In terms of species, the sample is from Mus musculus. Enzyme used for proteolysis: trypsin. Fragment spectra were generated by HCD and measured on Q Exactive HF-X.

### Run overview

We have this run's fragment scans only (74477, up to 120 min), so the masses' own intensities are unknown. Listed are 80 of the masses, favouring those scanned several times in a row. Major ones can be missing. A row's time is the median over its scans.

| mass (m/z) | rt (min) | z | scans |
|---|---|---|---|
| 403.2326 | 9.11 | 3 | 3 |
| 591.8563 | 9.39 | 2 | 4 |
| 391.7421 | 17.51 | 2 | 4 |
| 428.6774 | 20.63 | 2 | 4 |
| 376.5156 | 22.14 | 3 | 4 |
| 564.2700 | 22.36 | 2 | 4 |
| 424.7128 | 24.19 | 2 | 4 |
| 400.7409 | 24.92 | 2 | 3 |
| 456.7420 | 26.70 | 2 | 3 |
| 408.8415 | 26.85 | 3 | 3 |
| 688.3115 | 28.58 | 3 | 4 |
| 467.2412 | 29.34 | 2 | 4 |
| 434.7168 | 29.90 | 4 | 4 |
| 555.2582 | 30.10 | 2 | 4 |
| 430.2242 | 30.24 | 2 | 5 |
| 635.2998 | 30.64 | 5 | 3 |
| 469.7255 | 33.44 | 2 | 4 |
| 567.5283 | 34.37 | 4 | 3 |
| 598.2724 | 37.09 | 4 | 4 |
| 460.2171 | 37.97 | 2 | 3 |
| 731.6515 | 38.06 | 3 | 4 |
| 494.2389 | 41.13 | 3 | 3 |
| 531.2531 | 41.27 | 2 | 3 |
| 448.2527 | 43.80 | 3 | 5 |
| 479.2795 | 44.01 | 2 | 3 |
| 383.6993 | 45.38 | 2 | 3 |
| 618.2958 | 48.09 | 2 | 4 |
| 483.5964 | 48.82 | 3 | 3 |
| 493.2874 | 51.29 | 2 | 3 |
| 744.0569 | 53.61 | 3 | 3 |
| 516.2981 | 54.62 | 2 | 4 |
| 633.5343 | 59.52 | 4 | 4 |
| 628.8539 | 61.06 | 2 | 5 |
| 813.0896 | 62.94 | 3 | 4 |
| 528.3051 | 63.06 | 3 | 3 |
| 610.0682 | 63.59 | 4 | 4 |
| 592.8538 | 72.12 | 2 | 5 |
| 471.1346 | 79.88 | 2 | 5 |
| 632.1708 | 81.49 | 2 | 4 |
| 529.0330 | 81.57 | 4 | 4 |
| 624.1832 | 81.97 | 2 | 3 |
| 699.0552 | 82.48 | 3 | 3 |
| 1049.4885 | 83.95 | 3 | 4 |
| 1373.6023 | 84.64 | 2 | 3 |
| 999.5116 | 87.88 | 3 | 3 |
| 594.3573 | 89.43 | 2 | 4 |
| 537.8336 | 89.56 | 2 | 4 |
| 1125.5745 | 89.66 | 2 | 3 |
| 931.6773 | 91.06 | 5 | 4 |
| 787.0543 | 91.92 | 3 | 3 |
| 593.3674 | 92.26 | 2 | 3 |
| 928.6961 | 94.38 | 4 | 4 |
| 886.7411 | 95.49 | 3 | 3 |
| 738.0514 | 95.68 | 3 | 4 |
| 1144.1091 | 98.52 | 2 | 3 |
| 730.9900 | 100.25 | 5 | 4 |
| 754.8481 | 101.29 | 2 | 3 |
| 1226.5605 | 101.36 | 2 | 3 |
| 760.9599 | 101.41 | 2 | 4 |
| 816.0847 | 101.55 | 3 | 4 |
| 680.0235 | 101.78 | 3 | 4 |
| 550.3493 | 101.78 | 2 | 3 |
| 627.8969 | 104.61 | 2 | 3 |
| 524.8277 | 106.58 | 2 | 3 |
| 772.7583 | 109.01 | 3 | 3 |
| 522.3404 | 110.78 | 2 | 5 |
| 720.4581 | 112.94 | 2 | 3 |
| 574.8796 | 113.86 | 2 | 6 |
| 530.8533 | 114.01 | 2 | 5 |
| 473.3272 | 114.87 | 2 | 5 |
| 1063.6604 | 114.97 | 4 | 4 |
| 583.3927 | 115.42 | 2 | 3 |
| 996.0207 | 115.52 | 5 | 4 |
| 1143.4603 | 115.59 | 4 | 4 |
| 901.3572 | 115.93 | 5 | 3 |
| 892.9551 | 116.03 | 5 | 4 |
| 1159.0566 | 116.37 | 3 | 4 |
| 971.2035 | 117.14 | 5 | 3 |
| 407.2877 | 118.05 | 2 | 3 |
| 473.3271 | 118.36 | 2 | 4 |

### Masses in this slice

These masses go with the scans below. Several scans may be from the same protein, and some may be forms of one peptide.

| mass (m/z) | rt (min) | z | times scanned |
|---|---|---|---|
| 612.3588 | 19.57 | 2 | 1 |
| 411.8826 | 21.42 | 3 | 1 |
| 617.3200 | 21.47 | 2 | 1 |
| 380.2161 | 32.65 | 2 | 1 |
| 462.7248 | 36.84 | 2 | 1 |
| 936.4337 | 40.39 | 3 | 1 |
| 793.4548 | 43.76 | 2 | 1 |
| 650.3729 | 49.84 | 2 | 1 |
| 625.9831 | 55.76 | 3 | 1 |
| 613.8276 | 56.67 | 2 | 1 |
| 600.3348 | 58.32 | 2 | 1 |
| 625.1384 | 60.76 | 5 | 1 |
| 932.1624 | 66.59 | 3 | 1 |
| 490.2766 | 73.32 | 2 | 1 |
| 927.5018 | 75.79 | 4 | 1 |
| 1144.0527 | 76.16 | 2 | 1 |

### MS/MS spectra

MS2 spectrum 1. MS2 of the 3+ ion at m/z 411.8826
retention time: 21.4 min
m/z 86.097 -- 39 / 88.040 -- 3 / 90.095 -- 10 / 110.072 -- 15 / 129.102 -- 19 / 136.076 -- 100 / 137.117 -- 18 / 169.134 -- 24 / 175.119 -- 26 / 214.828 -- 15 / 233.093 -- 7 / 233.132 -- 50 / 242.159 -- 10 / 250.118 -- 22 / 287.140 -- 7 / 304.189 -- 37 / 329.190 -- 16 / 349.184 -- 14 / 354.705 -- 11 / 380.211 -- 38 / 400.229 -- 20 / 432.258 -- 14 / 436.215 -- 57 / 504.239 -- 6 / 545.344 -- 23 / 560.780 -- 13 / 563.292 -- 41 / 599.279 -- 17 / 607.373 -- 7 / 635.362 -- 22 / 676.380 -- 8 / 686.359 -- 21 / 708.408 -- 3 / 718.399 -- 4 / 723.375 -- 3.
Putative peptide: LIRDHYSSSR
Estimated confidence: 0.99
Lower-ranked matches: none
Source protein: Protein CMSS1 (Cmss1, Q9CZT6)
Fragment ions: 136.076 [imm(Y)]; 436.215 [y4]; 86.097 [imm(L/I)]; 175.119 [y1]; 635.362 [b5]; 599.279 [y5]; 110.072 [imm(H)]; 349.184 [y3]; 560.780 [y9^2]; 607.373 [a5]; 504.239 [y8^2]; 88.040 [imm(D)]

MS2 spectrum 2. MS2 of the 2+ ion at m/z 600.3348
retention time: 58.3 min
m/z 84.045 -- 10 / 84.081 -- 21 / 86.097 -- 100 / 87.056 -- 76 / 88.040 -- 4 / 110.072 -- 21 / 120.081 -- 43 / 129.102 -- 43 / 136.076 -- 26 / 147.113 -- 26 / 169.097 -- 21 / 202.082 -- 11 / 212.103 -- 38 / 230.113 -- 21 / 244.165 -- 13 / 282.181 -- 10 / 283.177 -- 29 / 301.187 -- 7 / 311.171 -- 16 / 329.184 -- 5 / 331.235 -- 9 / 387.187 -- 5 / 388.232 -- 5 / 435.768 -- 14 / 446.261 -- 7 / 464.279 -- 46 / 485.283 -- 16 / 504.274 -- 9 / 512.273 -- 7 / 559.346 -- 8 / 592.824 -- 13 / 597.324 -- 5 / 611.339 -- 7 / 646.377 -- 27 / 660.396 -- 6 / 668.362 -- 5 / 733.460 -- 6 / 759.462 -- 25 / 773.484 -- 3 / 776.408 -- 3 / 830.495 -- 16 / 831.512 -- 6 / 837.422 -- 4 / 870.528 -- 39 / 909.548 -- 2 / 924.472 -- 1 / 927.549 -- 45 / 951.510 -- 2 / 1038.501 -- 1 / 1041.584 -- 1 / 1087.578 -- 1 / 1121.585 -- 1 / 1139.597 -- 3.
Putative peptide: ASNPALSLDALK
Estimated confidence: 0.99
Lower-ranked matches: none
Source protein: Sal-like protein 4 (Sall4, Q8BX22)
Fragment ions: 86.097 [imm(L/I)]; 87.056 [imm(N)]; 464.279 [y9^2]; 927.549 [y9]; 129.102 [y1-H2O]; 646.377 [y6]; 147.113 [y1]; 759.462 [y7]; 84.081 [imm(K-NH3)]; 830.495 [y8]; 282.181 [internal PAL]; 331.235 [y3]; 559.346 [y5]; 446.261 [y4]; 387.187 [internal SLDA]; 597.324 [internal PALSLD]; 88.040 [imm(D)]; 909.548 [y9-H2O]

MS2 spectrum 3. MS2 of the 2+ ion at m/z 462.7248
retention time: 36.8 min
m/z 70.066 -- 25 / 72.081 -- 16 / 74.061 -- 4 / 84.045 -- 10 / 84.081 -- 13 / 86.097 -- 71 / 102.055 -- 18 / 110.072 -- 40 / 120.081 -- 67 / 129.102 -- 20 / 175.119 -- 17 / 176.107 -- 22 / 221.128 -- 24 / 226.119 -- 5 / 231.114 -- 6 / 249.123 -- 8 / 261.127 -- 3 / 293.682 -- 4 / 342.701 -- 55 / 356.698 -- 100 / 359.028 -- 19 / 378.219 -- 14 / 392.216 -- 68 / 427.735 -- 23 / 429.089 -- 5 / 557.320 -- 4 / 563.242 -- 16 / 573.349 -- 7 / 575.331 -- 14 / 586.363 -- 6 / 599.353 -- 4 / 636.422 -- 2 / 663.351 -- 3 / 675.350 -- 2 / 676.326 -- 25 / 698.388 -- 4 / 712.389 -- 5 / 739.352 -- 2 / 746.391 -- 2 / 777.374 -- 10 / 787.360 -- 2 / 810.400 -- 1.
Putative peptide: FTISGDER
Estimated confidence: 0.95
Lower-ranked matches: none
Source protein: N-acylethanolamine-hydrolyzing acid amidase (Naaa, Q9D7V9)
Fragment ions: 86.097 [imm(L/I)]; 120.081 [imm(F)]; 676.326 [y6]; 221.128 [a2]; 102.055 [imm(E)]; 175.119 [y1]; 563.242 [y5]; 777.374 [y7]; 84.045 [imm(E-H2O)]; 249.123 [b2]; 231.114 [b2-H2O]; 74.061 [imm(T)]

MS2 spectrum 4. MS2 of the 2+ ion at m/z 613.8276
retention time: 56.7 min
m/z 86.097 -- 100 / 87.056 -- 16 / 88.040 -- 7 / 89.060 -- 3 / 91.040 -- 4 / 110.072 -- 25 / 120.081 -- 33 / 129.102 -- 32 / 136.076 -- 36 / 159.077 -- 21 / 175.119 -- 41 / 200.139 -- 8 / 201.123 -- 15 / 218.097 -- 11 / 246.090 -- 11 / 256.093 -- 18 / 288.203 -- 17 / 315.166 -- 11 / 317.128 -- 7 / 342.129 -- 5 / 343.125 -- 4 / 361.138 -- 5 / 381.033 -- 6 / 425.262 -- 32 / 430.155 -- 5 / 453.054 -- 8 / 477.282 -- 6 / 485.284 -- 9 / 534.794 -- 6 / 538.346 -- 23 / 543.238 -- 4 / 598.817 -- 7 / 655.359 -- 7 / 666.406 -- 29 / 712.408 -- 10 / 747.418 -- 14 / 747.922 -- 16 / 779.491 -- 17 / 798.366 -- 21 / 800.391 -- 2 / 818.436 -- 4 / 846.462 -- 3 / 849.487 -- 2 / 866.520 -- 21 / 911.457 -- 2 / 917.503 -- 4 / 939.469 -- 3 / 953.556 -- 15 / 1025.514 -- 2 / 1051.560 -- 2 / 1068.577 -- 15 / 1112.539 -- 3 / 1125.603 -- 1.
Putative peptide: GTDSSLQIHLR
Estimated confidence: 0.99
Lower-ranked matches: none
Source protein: Sal-like protein 4 (Sall4, Q8BX22)
Fragment ions: 86.097 [imm(L/I)]; 175.119 [y1]; 425.262 [y3]; 666.406 [y5]; 110.072 [imm(H)]; 538.346 [y4]; 159.077 [b2]; 866.520 [y7]; 256.093 [b3-H2O]; 779.491 [y6]; 288.203 [y2]; 1068.577 [y9]; 953.556 [y8]; 201.123 [internal SL]; 88.040 [imm(D)]; 477.282 [y8^2]; 534.794 [y9^2]; 430.155 [b5-H2O]; 361.138 [b4]; 343.125 [b4-H2O]; 543.238 [b6-H2O]; 849.487 [y7-NH3]; 1051.560 [y9-NH3]

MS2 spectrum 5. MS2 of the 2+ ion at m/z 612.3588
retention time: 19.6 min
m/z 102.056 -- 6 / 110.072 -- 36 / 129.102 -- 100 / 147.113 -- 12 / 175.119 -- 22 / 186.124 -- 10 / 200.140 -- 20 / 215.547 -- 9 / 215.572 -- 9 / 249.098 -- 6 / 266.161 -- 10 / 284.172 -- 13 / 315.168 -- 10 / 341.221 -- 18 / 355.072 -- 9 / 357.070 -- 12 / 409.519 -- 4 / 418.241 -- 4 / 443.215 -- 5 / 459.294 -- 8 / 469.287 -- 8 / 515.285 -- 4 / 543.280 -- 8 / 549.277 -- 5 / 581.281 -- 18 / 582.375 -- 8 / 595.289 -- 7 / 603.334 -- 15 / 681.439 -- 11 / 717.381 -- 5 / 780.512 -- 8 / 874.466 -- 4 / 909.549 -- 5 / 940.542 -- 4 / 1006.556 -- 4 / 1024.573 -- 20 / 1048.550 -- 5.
Putative peptide: AKDEVVLGKHK
Estimated confidence: 0.99
Lower-ranked matches: none
Source protein: Sal-like protein 4 (Sall4, Q8BX22)
Fragment ions: 129.102 [y1-H2O]; 110.072 [imm(H)]; 1024.573 [y9]; 200.140 [b2]; 341.221 [y6^2]; 284.172 [y2]; 147.113 [y1]; 681.439 [y6]; 266.161 [y2-H2O]; 186.124 [internal GK]; 315.168 [b3]; 469.287 [y4]; 543.280 [b5]; 582.375 [y5]; 780.512 [y7]; 102.056 [imm(E)]; 443.215 [internal DEVV]; 909.549 [y8]; 1006.556 [y9-H2O]; 515.285 [a5]; 940.542 [b9]

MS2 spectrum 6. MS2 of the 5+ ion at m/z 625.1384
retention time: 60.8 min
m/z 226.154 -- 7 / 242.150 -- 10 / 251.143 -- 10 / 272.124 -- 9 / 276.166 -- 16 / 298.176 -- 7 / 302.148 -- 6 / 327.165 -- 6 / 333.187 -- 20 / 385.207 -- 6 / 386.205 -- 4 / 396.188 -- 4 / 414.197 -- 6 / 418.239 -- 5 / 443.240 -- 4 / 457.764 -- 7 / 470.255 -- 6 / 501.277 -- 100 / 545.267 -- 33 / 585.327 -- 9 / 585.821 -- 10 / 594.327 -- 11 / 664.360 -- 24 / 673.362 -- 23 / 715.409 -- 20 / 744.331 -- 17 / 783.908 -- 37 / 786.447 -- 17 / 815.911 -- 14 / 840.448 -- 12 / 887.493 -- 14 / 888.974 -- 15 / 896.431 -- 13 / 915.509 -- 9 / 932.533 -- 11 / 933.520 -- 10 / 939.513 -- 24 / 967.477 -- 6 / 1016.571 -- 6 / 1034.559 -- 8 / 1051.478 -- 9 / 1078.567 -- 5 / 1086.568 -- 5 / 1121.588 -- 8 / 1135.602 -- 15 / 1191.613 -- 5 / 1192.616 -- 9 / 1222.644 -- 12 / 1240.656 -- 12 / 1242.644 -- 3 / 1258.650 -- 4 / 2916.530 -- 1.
Putative peptide: QAKLPHASVPSAASPLSSGLTSFTLKPDGTR
Estimated confidence: 0.90
Lower-ranked matches: none
Source protein: Sal-like protein 4 (Sall4, Q8BX22)
Fragment ions: 783.908 [y15^2]; 545.267 [y5]; 664.360 [b14-H2O^2]; 673.362 [y6]; 333.187 [y3]; 786.447 [y7]; 276.166 [y2]; 888.974 [y17^2]; 887.493 [y8]; 840.448 [y16^2]; 1222.644 [y11]; 594.327 [b12^2]; 932.533 [b9]; 585.821 [b12-NH3^2]; 585.327 [b12-H2O^2]; 915.509 [b9-NH3]; 1121.588 [y10]; 1034.559 [y9]; 298.176 [internal SPL]; 226.154 [internal KP]; 457.764 [b9-H2O^2]; 327.165 [internal PSAA]; 414.197 [internal PSAAS]; 385.207 [y7-NH3^2]; 1086.568 [y22-H2O^2]

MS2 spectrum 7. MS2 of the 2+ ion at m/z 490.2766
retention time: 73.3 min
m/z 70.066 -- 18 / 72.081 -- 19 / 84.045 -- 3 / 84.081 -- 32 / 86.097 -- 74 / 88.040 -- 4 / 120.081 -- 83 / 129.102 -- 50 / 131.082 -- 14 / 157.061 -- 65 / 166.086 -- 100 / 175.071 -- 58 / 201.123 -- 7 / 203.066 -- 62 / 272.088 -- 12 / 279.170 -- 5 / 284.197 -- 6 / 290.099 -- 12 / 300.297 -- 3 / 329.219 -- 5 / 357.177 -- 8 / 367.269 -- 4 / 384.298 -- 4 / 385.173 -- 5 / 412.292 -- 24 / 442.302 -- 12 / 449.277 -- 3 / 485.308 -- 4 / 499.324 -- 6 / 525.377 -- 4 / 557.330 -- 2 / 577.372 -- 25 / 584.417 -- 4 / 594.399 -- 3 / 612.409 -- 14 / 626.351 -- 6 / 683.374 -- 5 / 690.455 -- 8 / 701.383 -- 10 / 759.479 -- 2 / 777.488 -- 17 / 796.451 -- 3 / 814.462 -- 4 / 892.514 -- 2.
Putative peptide: SDSLKLGLF
Estimated confidence: 0.99
Lower-ranked matches: none
Source protein: Protein CMSS1 (Cmss1, Q9CZT6)
Fragment ions: 166.086 [y1]; 120.081 [imm(F)]; 86.097 [imm(L/I)]; 203.066 [b2]; 175.071 [a2]; 84.081 [imm(K-NH3)]; 577.372 [y5]; 412.292 [internal LKLG]; 777.488 [y7]; 442.302 [internal SLKL]; 290.099 [b3]; 272.088 [b3-H2O]; 701.383 [b7]; 690.455 [y6]; 201.123 [internal SL]; 284.197 [internal LGL]; 626.351 [b6-H2O]; 385.173 [b4-H2O]; 279.170 [y2]; 683.374 [b7-H2O]; 329.219 [internal SLK]; 88.040 [imm(D)]; 814.462 [b8]; 449.277 [y4]; 796.451 [b8-H2O]; 892.514 [y8]; 759.479 [y7-H2O]

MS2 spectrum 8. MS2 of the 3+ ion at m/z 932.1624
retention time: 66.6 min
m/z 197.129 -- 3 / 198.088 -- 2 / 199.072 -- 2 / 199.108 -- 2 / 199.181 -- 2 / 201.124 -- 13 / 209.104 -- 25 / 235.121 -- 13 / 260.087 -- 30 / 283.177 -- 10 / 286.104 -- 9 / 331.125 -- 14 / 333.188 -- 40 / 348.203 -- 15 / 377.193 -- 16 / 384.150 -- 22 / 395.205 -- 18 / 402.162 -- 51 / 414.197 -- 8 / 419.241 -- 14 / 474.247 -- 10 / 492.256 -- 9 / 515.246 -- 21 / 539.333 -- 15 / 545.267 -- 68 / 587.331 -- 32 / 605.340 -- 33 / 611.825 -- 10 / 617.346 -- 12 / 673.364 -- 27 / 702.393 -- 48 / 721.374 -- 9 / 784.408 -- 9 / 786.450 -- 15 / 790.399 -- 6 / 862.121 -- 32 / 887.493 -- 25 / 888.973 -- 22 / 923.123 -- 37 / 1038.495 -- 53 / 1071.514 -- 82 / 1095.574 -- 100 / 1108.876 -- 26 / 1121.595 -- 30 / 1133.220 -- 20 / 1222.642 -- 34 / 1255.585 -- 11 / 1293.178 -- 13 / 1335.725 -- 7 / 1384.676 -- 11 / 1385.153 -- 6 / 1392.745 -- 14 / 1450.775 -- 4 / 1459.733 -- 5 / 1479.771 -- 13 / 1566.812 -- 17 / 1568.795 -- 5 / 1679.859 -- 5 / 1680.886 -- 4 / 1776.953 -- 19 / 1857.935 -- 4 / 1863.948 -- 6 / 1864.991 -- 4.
Compared with scan 6, this peptide measures about 327.19 Da lighter. The peaks in common include scan 6's y3, y5, y6, y7, y8, y10, y11 and y17^2. Moved by the same mass: scan 6's b9 to 605.340 (b6 here).
Putative peptide: LPHASVPSAASPLSSGLTSFTLKPDGTR
Estimated confidence: 0.99
Lower-ranked matches: none
Source protein: Sal-like protein 4 (Sall4, Q8BX22)
Fragment ions: 1095.574 [y22^2]; 545.267 [y5]; 702.393 [b7]; 333.188 [y3]; 1222.642 [y11]; 605.340 [b6]; 587.331 [b6-H2O]; 862.121 [y26^3]; 1121.595 [y10]; 673.364 [y6]; 209.104 [internal HA]; 887.493 [y8]; 888.973 [y17^2]; 1776.953 [y17]; 395.205 [internal HASV]; 1566.812 [y15]; 348.203 [b3]; 786.450 [y7]; 419.241 [b4]; 1392.745 [y13]; 1479.771 [y14]; 201.124 [internal LS]; 235.121 [internal PH]; 611.825 [y11^2]; 492.256 [internal PHASV]; 721.374 [b16-H2O^2]; 414.197 [internal PSAAS]; 1335.725 [y12]; 197.129 [internal VP]

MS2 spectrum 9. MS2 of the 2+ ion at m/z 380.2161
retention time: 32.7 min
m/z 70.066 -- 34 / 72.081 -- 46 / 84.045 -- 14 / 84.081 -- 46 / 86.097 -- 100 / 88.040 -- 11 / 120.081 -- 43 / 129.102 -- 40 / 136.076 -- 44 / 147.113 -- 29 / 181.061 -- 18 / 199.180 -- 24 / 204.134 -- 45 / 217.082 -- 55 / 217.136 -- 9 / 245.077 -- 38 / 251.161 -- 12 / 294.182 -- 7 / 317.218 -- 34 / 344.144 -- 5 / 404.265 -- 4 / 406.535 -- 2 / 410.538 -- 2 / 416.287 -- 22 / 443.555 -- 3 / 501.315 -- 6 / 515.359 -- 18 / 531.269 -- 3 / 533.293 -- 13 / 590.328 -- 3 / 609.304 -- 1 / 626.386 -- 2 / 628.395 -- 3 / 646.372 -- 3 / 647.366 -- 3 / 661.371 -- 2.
Putative peptide: DEVVLGK
Estimated confidence: 0.99
Lower-ranked matches: none
Source protein: Sal-like protein 4 (Sall4, Q8BX22)
Fragment ions: 86.097 [imm(L/I)]; 217.082 [a2]; 84.081 [imm(K-NH3)]; 72.081 [imm(V)]; 204.134 [y2]; 129.102 [y1-H2O]; 245.077 [b2]; 317.218 [y3]; 147.113 [y1]; 416.287 [y4]; 515.359 [y5]; 84.045 [imm(E-H2O)]; 88.040 [a1]; 344.144 [b3]; 626.386 [y6-H2O]

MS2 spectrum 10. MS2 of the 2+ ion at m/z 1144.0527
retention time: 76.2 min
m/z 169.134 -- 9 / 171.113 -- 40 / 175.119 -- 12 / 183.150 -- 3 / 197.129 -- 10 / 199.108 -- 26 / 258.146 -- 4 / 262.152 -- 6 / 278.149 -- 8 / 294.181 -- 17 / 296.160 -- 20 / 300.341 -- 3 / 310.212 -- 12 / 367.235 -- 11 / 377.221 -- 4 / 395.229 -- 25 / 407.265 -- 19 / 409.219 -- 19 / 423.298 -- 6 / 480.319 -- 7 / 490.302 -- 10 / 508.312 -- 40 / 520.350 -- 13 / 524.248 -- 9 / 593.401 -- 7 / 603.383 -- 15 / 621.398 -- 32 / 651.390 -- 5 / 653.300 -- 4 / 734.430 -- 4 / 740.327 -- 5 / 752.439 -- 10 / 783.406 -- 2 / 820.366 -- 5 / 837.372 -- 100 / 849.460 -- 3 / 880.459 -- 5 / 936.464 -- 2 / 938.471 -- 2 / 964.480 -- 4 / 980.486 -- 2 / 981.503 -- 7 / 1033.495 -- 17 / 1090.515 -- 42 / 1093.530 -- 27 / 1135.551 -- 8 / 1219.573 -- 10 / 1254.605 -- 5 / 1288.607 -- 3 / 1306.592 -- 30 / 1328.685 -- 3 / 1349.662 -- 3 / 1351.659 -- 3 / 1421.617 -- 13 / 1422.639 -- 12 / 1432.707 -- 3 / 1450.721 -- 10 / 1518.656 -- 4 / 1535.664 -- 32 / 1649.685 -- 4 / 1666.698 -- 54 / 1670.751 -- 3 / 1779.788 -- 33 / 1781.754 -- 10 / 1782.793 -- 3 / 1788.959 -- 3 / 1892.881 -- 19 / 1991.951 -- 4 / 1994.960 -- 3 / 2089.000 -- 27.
Putative peptide: TPPVLIMNDSEGPVPSEDFSR
Estimated confidence: 0.99
Lower-ranked matches: none
Source protein: Sal-like protein 4 (Sall4, Q8BX22)
Fragment ions: 837.372 [y7]; 1666.698 [y15]; 1090.515 [y10]; 171.113 [a2]; 508.312 [b5]; 1779.788 [y16]; 621.398 [b6]; 1535.664 [y14]; 1306.592 [y12]; 1093.530 [y20^2]; 2089.000 [y19]; 199.108 [b2]; 395.229 [b4]; 296.160 [b3]; 409.219 [y3]; 1892.881 [y17]; 407.265 [internal PPVL]; 1033.495 [y9]; 294.181 [internal PPV]; 603.383 [b6-H2O]; 1421.617 [y13]; 520.350 [internal PPVLI]; 175.119 [y1]; 310.212 [internal PVL]; 367.235 [a4]; 197.129 [internal PV]; 752.439 [b7]; 1219.573 [y11]; 1450.721 [b14]; 490.302 [b5-H2O]; 524.248 [y4]; 169.134 [internal PV-CO]; 1135.551 [parent-NH3^2]; 278.149 [b3-H2O]; 593.401 [a6]; 480.319 [a5]; 981.503 [b9]; 262.152 [y2]; 423.298 [internal PVLI]; 1254.605 [b12]; 651.390 [internal PPVLIM]; 740.327 [y6]; 1991.951 [y18]; 1649.685 [y15-NH3]; 734.430 [b7-H2O]; 1518.656 [y14-NH3]; 964.480 [b9-NH3]; 377.221 [b4-H2O]; 1432.707 [b14-H2O]; 849.460 [b8-NH3]; 1351.659 [b13]

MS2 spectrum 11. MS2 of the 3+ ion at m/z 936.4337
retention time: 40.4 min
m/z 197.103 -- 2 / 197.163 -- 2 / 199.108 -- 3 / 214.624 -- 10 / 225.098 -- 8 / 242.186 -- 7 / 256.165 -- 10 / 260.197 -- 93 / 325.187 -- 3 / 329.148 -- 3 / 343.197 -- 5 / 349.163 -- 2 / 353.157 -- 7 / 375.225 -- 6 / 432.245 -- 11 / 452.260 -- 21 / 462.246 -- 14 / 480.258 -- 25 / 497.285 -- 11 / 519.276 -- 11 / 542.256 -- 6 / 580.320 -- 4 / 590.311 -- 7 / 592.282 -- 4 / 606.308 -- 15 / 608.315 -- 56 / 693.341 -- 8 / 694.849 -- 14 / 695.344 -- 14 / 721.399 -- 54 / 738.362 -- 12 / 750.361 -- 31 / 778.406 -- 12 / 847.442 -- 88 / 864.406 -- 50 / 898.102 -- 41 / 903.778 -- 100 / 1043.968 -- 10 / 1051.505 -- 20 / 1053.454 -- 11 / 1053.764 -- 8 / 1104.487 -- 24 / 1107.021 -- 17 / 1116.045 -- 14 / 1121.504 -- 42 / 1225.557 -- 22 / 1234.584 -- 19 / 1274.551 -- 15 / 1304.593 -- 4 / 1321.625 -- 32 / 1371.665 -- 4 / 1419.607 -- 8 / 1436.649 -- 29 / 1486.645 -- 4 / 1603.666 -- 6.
Putative peptide: AALSHQLGS[Phospho]PSNKDSLQENGSSSGDLK
Estimated confidence: 0.90
Lower-ranked matches: AALSHQLGSPS[Phospho]NKDSLQENGSSSGDLK (confidence 0.05)
These differ only in where the modification sits.
Source protein: Sal-like protein 4 (Sall4, Q8BX22)
Fragment ions for the leading candidate: 903.778 [parent-H3PO4^3]; 260.197 [y2]; 847.442 [b9-H3PO4]; 608.315 [b6]; 721.399 [b7]; 864.406 [y9]; 1121.504 [y11]; 1321.625 [y13]; 750.361 [y8]; 1436.649 [y14]; 480.258 [b5]; 1104.487 [y11-NH3]; 452.260 [a5]; 1051.505 [y21-H3PO4^2]; 1234.584 [y12]; 606.308 [y6]; 1274.551 [b25^2]; 462.246 [b5-H2O]; 694.849 [b14-H3PO4^2]; 738.362 [b15-H3PO4^2]; 519.276 [y5]; 432.245 [y4]; 256.165 [b3]; 693.341 [y7]; 1419.607 [y14-NH3]; 225.098 [internal SH]; 242.186 [y2-H2O]; 353.157 [internal SHQ]; 590.311 [b6-H2O]; 375.225 [y3]; 542.256 [internal PSNKD]; 343.197 [b4]; 580.320 [a6]; 1304.593 [y13-NH3]; 325.187 [b4-H2O]; 197.103 [internal SH-CO]

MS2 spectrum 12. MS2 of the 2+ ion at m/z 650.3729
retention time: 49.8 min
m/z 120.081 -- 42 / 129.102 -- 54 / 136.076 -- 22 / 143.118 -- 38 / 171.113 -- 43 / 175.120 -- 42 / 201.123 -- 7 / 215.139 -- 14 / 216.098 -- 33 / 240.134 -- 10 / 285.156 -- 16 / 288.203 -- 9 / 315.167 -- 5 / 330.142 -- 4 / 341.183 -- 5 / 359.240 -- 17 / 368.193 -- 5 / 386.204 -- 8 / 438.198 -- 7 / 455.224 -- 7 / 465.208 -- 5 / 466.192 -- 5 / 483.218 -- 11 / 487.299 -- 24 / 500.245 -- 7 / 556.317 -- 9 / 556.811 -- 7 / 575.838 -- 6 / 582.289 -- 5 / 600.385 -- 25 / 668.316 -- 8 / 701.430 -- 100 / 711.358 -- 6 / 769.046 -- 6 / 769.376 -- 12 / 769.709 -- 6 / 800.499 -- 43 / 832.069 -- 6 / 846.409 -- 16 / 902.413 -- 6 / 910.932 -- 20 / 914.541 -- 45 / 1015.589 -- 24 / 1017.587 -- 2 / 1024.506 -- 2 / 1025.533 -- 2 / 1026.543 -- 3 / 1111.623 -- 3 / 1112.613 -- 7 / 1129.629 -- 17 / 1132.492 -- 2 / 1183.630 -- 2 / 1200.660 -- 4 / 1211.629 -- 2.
Putative peptide: VANTNVTLQALR
Estimated confidence: 0.99
Lower-ranked matches: none
Source protein: Sal-like protein 4 (Sall4, Q8BX22)
Fragment ions: 701.430 [y6]; 914.541 [y8]; 800.499 [y7]; 171.113 [b2]; 175.120 [y1]; 143.118 [a2]; 216.098 [internal NT]; 600.385 [y5]; 1015.589 [y9]; 487.299 [y4]; 1129.629 [y10]; 359.240 [y3]; 285.156 [b3]; 215.139 [internal TL]; 483.218 [b5-NH3]; 556.317 [y10-H2O^2]; 288.203 [y2]; 386.204 [b4]; 201.123 [internal VT]; 556.811 [y10-NH3^2]; 1112.613 [y10-NH3]; 500.245 [b5]; 582.289 [b6-NH3]; 368.193 [b4-H2O]; 315.167 [internal TNV]; 330.142 [internal NTN]; 1200.660 [y11]; 1111.623 [y10-H2O]

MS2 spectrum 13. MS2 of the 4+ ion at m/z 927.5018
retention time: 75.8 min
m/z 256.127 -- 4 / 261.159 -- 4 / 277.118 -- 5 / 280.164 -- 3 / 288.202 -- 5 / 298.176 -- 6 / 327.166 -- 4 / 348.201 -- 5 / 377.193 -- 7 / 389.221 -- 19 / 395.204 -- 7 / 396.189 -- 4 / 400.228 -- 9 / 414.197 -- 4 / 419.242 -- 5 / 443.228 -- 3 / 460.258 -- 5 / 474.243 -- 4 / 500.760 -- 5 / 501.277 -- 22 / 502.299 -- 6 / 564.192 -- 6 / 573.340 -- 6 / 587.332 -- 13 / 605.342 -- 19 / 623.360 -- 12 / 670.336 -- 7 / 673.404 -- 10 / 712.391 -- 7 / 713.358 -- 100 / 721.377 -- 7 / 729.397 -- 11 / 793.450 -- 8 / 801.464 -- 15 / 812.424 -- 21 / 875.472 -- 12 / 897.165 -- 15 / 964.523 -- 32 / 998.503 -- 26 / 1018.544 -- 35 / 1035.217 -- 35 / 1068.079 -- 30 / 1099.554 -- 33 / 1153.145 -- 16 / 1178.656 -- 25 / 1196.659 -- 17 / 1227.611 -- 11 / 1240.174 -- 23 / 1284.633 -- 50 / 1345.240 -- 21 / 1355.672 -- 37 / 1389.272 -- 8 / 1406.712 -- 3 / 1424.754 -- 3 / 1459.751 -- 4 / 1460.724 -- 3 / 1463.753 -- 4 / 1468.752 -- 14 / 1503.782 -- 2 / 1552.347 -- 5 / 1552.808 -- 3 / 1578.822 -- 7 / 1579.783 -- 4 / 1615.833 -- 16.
Against scan 8, this peptide measures about 912.51 Da heavier. Shared peaks include scan 8's b3, b4 and b6. Shifted by that mass, divided by the ion's charge: that scan's y11^2 to 1068.079 (y19^2 here), y17^2 to 1345.240 (y25^2 here).
Putative peptide: LPHASVPSAASPLSSGLTSFTLKPDGTRVLPNFVSR
Estimated confidence: 0.90
Lower-ranked matches: none
Source protein: Sal-like protein 4 (Sall4, Q8BX22)
Fragment ions: 1018.544 [b11]; 1068.079 [y19^2]; 1240.174 [y23^2]; 1345.240 [y25^2]; 605.342 [b6]; 1196.659 [y22^2]; 1153.145 [y21^2]; 897.165 [y25^3]; 587.332 [b6-H2O]; 623.360 [y11^2]; 729.397 [y13^2]; 793.450 [y14^2]; 721.377 [b16-H2O^2]; 712.391 [y19^3]; 395.204 [internal HASV]; 298.176 [internal SPL]; 419.242 [b4]; 500.760 [b11-H2O^2]; 348.201 [b3]; 327.166 [internal PSAA]; 414.197 [internal PSAAS]; 1459.751 [b16]; 280.164 [internal SPL-H2O]
Likely co-fragmented peptide: FEDGDLTLYQSNAILR/2 at m/z 927.97, with 277.118 [b2]; 288.202 [y2]; 564.192 [b5]; 673.404 [y6]; 801.464 [y7]; 964.523 [y8]; 1178.656 [y10]; 1578.822 [y14]

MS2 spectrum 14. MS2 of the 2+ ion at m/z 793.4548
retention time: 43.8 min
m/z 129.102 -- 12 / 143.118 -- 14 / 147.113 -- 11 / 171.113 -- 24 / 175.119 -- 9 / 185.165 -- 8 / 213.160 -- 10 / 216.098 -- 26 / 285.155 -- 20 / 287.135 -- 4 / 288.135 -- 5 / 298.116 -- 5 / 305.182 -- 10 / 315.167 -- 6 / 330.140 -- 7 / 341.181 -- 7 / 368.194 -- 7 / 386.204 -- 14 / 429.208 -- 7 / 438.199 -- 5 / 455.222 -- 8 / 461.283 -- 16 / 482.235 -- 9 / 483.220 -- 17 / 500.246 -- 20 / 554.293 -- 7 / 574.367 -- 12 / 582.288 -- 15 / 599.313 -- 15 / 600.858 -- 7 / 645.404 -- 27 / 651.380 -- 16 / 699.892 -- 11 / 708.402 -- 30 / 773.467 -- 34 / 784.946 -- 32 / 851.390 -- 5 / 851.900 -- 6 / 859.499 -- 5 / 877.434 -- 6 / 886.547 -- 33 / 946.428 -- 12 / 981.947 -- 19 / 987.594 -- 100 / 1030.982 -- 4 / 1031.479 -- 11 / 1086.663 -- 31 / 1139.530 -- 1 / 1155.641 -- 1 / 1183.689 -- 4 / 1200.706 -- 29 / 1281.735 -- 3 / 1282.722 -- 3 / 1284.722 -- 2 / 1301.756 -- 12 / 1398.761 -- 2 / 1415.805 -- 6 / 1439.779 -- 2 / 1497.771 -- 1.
Compared with scan 12, the neutral mass is about 286.16 Da heavier. Recurring here: that scan's b2, b3, b4 and b5. Shifted by that mass: that scan's y1 to 461.283 (y4 here), y2 to 574.367 (y5 here), y3 to 645.404 (y6 here), y4 to 773.467 (y7 here), y5 to 886.547 (y8 here).
Putative peptide: VANTNVTLQALRGTK
Estimated confidence: 0.99
Lower-ranked matches: none
Source protein: Sal-like protein 4 (Sall4, Q8BX22)
Fragment ions: 987.594 [y9]; 773.467 [y7]; 886.547 [y8]; 784.946 [parent-NH3^2]; 1086.663 [y10]; 708.402 [y13^2]; 1200.706 [y11]; 645.404 [y6]; 216.098 [internal NT]; 171.113 [b2]; 285.155 [b3]; 500.246 [b5]; 483.220 [b5-NH3]; 651.380 [y12^2]; 461.283 [y4]; 582.288 [b6-NH3]; 599.313 [b6]; 143.118 [a2]; 386.204 [b4]; 1301.756 [y12]; 129.102 [y1-H2O]; 574.367 [y5]; 147.113 [y1]; 699.892 [y13-NH3^2]; 305.182 [y3]; 482.235 [b5-H2O]; 368.194 [b4-H2O]; 600.858 [y11^2]; 429.208 [internal NTNV]; 330.140 [internal NTN]; 1415.805 [y13]; 315.167 [internal TNV]; 287.135 [internal ANT]; 1183.689 [y11-NH3]; 1281.735 [b12]; 1284.722 [y12-NH3]; 1398.761 [y13-NH3]

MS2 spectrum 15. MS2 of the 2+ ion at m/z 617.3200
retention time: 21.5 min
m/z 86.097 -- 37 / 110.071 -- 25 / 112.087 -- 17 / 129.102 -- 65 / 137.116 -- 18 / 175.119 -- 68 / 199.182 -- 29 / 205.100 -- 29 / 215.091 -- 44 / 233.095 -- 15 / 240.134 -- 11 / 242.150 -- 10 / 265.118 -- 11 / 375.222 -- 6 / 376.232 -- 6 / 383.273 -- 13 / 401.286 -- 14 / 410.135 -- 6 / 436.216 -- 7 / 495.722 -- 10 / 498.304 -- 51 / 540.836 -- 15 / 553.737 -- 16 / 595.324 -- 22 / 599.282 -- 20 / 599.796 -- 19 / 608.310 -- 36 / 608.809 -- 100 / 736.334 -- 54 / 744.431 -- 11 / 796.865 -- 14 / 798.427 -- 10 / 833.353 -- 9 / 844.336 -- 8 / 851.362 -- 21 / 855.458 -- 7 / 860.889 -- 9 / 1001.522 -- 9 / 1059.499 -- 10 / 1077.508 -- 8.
The same neutral mass as scan 1, at another charge and at about the same time. Recurring here: that scan's y1, y4 and y5.
Putative peptide: LIRDHYSSSR
Estimated confidence: 0.99
Lower-ranked matches: none
Source protein: Protein CMSS1 (Cmss1, Q9CZT6)
Fragment ions: 608.809 [parent-NH3^2]; 175.119 [y1]; 736.334 [y6]; 498.304 [b4]; 86.097 [imm(L/I)]; 608.310 [parent-H2O^2]; 199.182 [a2]; 110.071 [imm(H)]; 851.362 [y7]; 599.282 [y5]; 112.087 [imm(R-NH3)]; 383.273 [b3]; 798.427 [b6]; 495.722 [y8-NH3^2]; 833.353 [y7-H2O]; 436.216 [y4]

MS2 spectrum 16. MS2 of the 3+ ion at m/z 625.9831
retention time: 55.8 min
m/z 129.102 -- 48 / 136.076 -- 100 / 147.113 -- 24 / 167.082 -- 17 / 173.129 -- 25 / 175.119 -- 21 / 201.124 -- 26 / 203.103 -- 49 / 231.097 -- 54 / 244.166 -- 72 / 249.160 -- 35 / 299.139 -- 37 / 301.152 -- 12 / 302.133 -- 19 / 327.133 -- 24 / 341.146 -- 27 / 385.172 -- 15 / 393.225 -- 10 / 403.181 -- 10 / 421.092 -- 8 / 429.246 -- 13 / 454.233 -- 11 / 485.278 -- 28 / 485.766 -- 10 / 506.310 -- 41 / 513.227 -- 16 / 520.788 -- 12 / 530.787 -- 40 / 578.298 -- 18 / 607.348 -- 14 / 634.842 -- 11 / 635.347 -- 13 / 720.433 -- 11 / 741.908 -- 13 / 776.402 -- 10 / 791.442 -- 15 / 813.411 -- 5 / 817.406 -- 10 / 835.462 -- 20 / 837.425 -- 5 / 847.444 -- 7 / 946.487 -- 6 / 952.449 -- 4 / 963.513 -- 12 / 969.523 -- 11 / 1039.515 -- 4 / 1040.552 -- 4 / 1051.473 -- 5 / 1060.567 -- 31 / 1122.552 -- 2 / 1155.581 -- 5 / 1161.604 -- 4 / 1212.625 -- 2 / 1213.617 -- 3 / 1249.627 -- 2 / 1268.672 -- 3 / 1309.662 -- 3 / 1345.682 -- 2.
Putative peptide: TEATQPSTPQDISYLPK
Estimated confidence: 0.99
Lower-ranked matches: none
Source protein: Sal-like protein 4 (Sall4, Q8BX22)
Fragment ions: 136.076 [imm(Y)]; 244.166 [y2]; 231.097 [b2]; 203.103 [a2]; 129.102 [y1-H2O]; 530.787 [y9^2]; 1060.567 [y9]; 341.146 [internal PQD]; 201.124 [internal IS]; 173.129 [internal IS-CO]; 147.113 [y1]; 835.462 [y7]; 302.133 [b3]; 513.227 [b5-H2O]; 385.172 [b4-H2O]; 607.348 [y5]; 963.513 [y8]; 301.152 [internal ATQ]; 720.433 [y6]; 454.233 [internal PQDI]; 403.181 [b4]; 946.487 [y8-NH3]; 1161.604 [y10]; 1345.682 [y12]

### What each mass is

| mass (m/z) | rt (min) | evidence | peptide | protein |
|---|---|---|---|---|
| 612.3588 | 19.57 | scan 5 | AKDEVVLGKHK | Sall4 |
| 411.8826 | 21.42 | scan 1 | LIRDHYSSSR | Cmss1 |
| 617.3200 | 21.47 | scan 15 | LIRDHYSSSR | Cmss1 |
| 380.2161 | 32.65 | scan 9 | DEVVLGK | Sall4 |
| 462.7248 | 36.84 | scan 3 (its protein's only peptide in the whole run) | FTISGDER | Naaa (rests on one peptide) |
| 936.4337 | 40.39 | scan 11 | AALSHQLGS[Phospho]PSNKDSLQENGSSSGDLK (site uncertain) | Sall4 |
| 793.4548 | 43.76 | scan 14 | VANTNVTLQALRGTK | Sall4 |
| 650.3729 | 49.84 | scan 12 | VANTNVTLQALR | Sall4 |
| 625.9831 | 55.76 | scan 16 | TEATQPSTPQDISYLPK | Sall4 |
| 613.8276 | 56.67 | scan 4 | GTDSSLQIHLR | Sall4 |
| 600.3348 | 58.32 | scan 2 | ASNPALSLDALK | Sall4 |
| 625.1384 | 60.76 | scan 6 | QAKLPHASVPSAASPLSSGLTSFTLKPDGTR | Sall4 |
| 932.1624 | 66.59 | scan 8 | LPHASVPSAASPLSSGLTSFTLKPDGTR | Sall4 |
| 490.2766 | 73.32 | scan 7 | SDSLKLGLF | Cmss1 |
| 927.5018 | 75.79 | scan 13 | LPHASVPSAASPLSSGLTSFTLKPDGTRVLPNFVSR | Sall4 |
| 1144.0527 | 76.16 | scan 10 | TPPVLIMNDSEGPVPSEDFSR | Sall4 |

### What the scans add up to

- Scans 1, 7 and 15: 2 peptides of Protein CMSS1 (Cmss1, Q9CZT6). These scans cover residues 95-104 and 268-276 of its 276 residues.
- Scans 2, 4, 5, 6, 8, 9, 10, 11, 12, 13, 14 and 16: 12 peptides of Sal-like protein 4 (Sall4, Q8BX22). These scans cover residues 93-140, 152-168, 171-185, 280-330, 378-388 and 397-407 of its 1067 residues.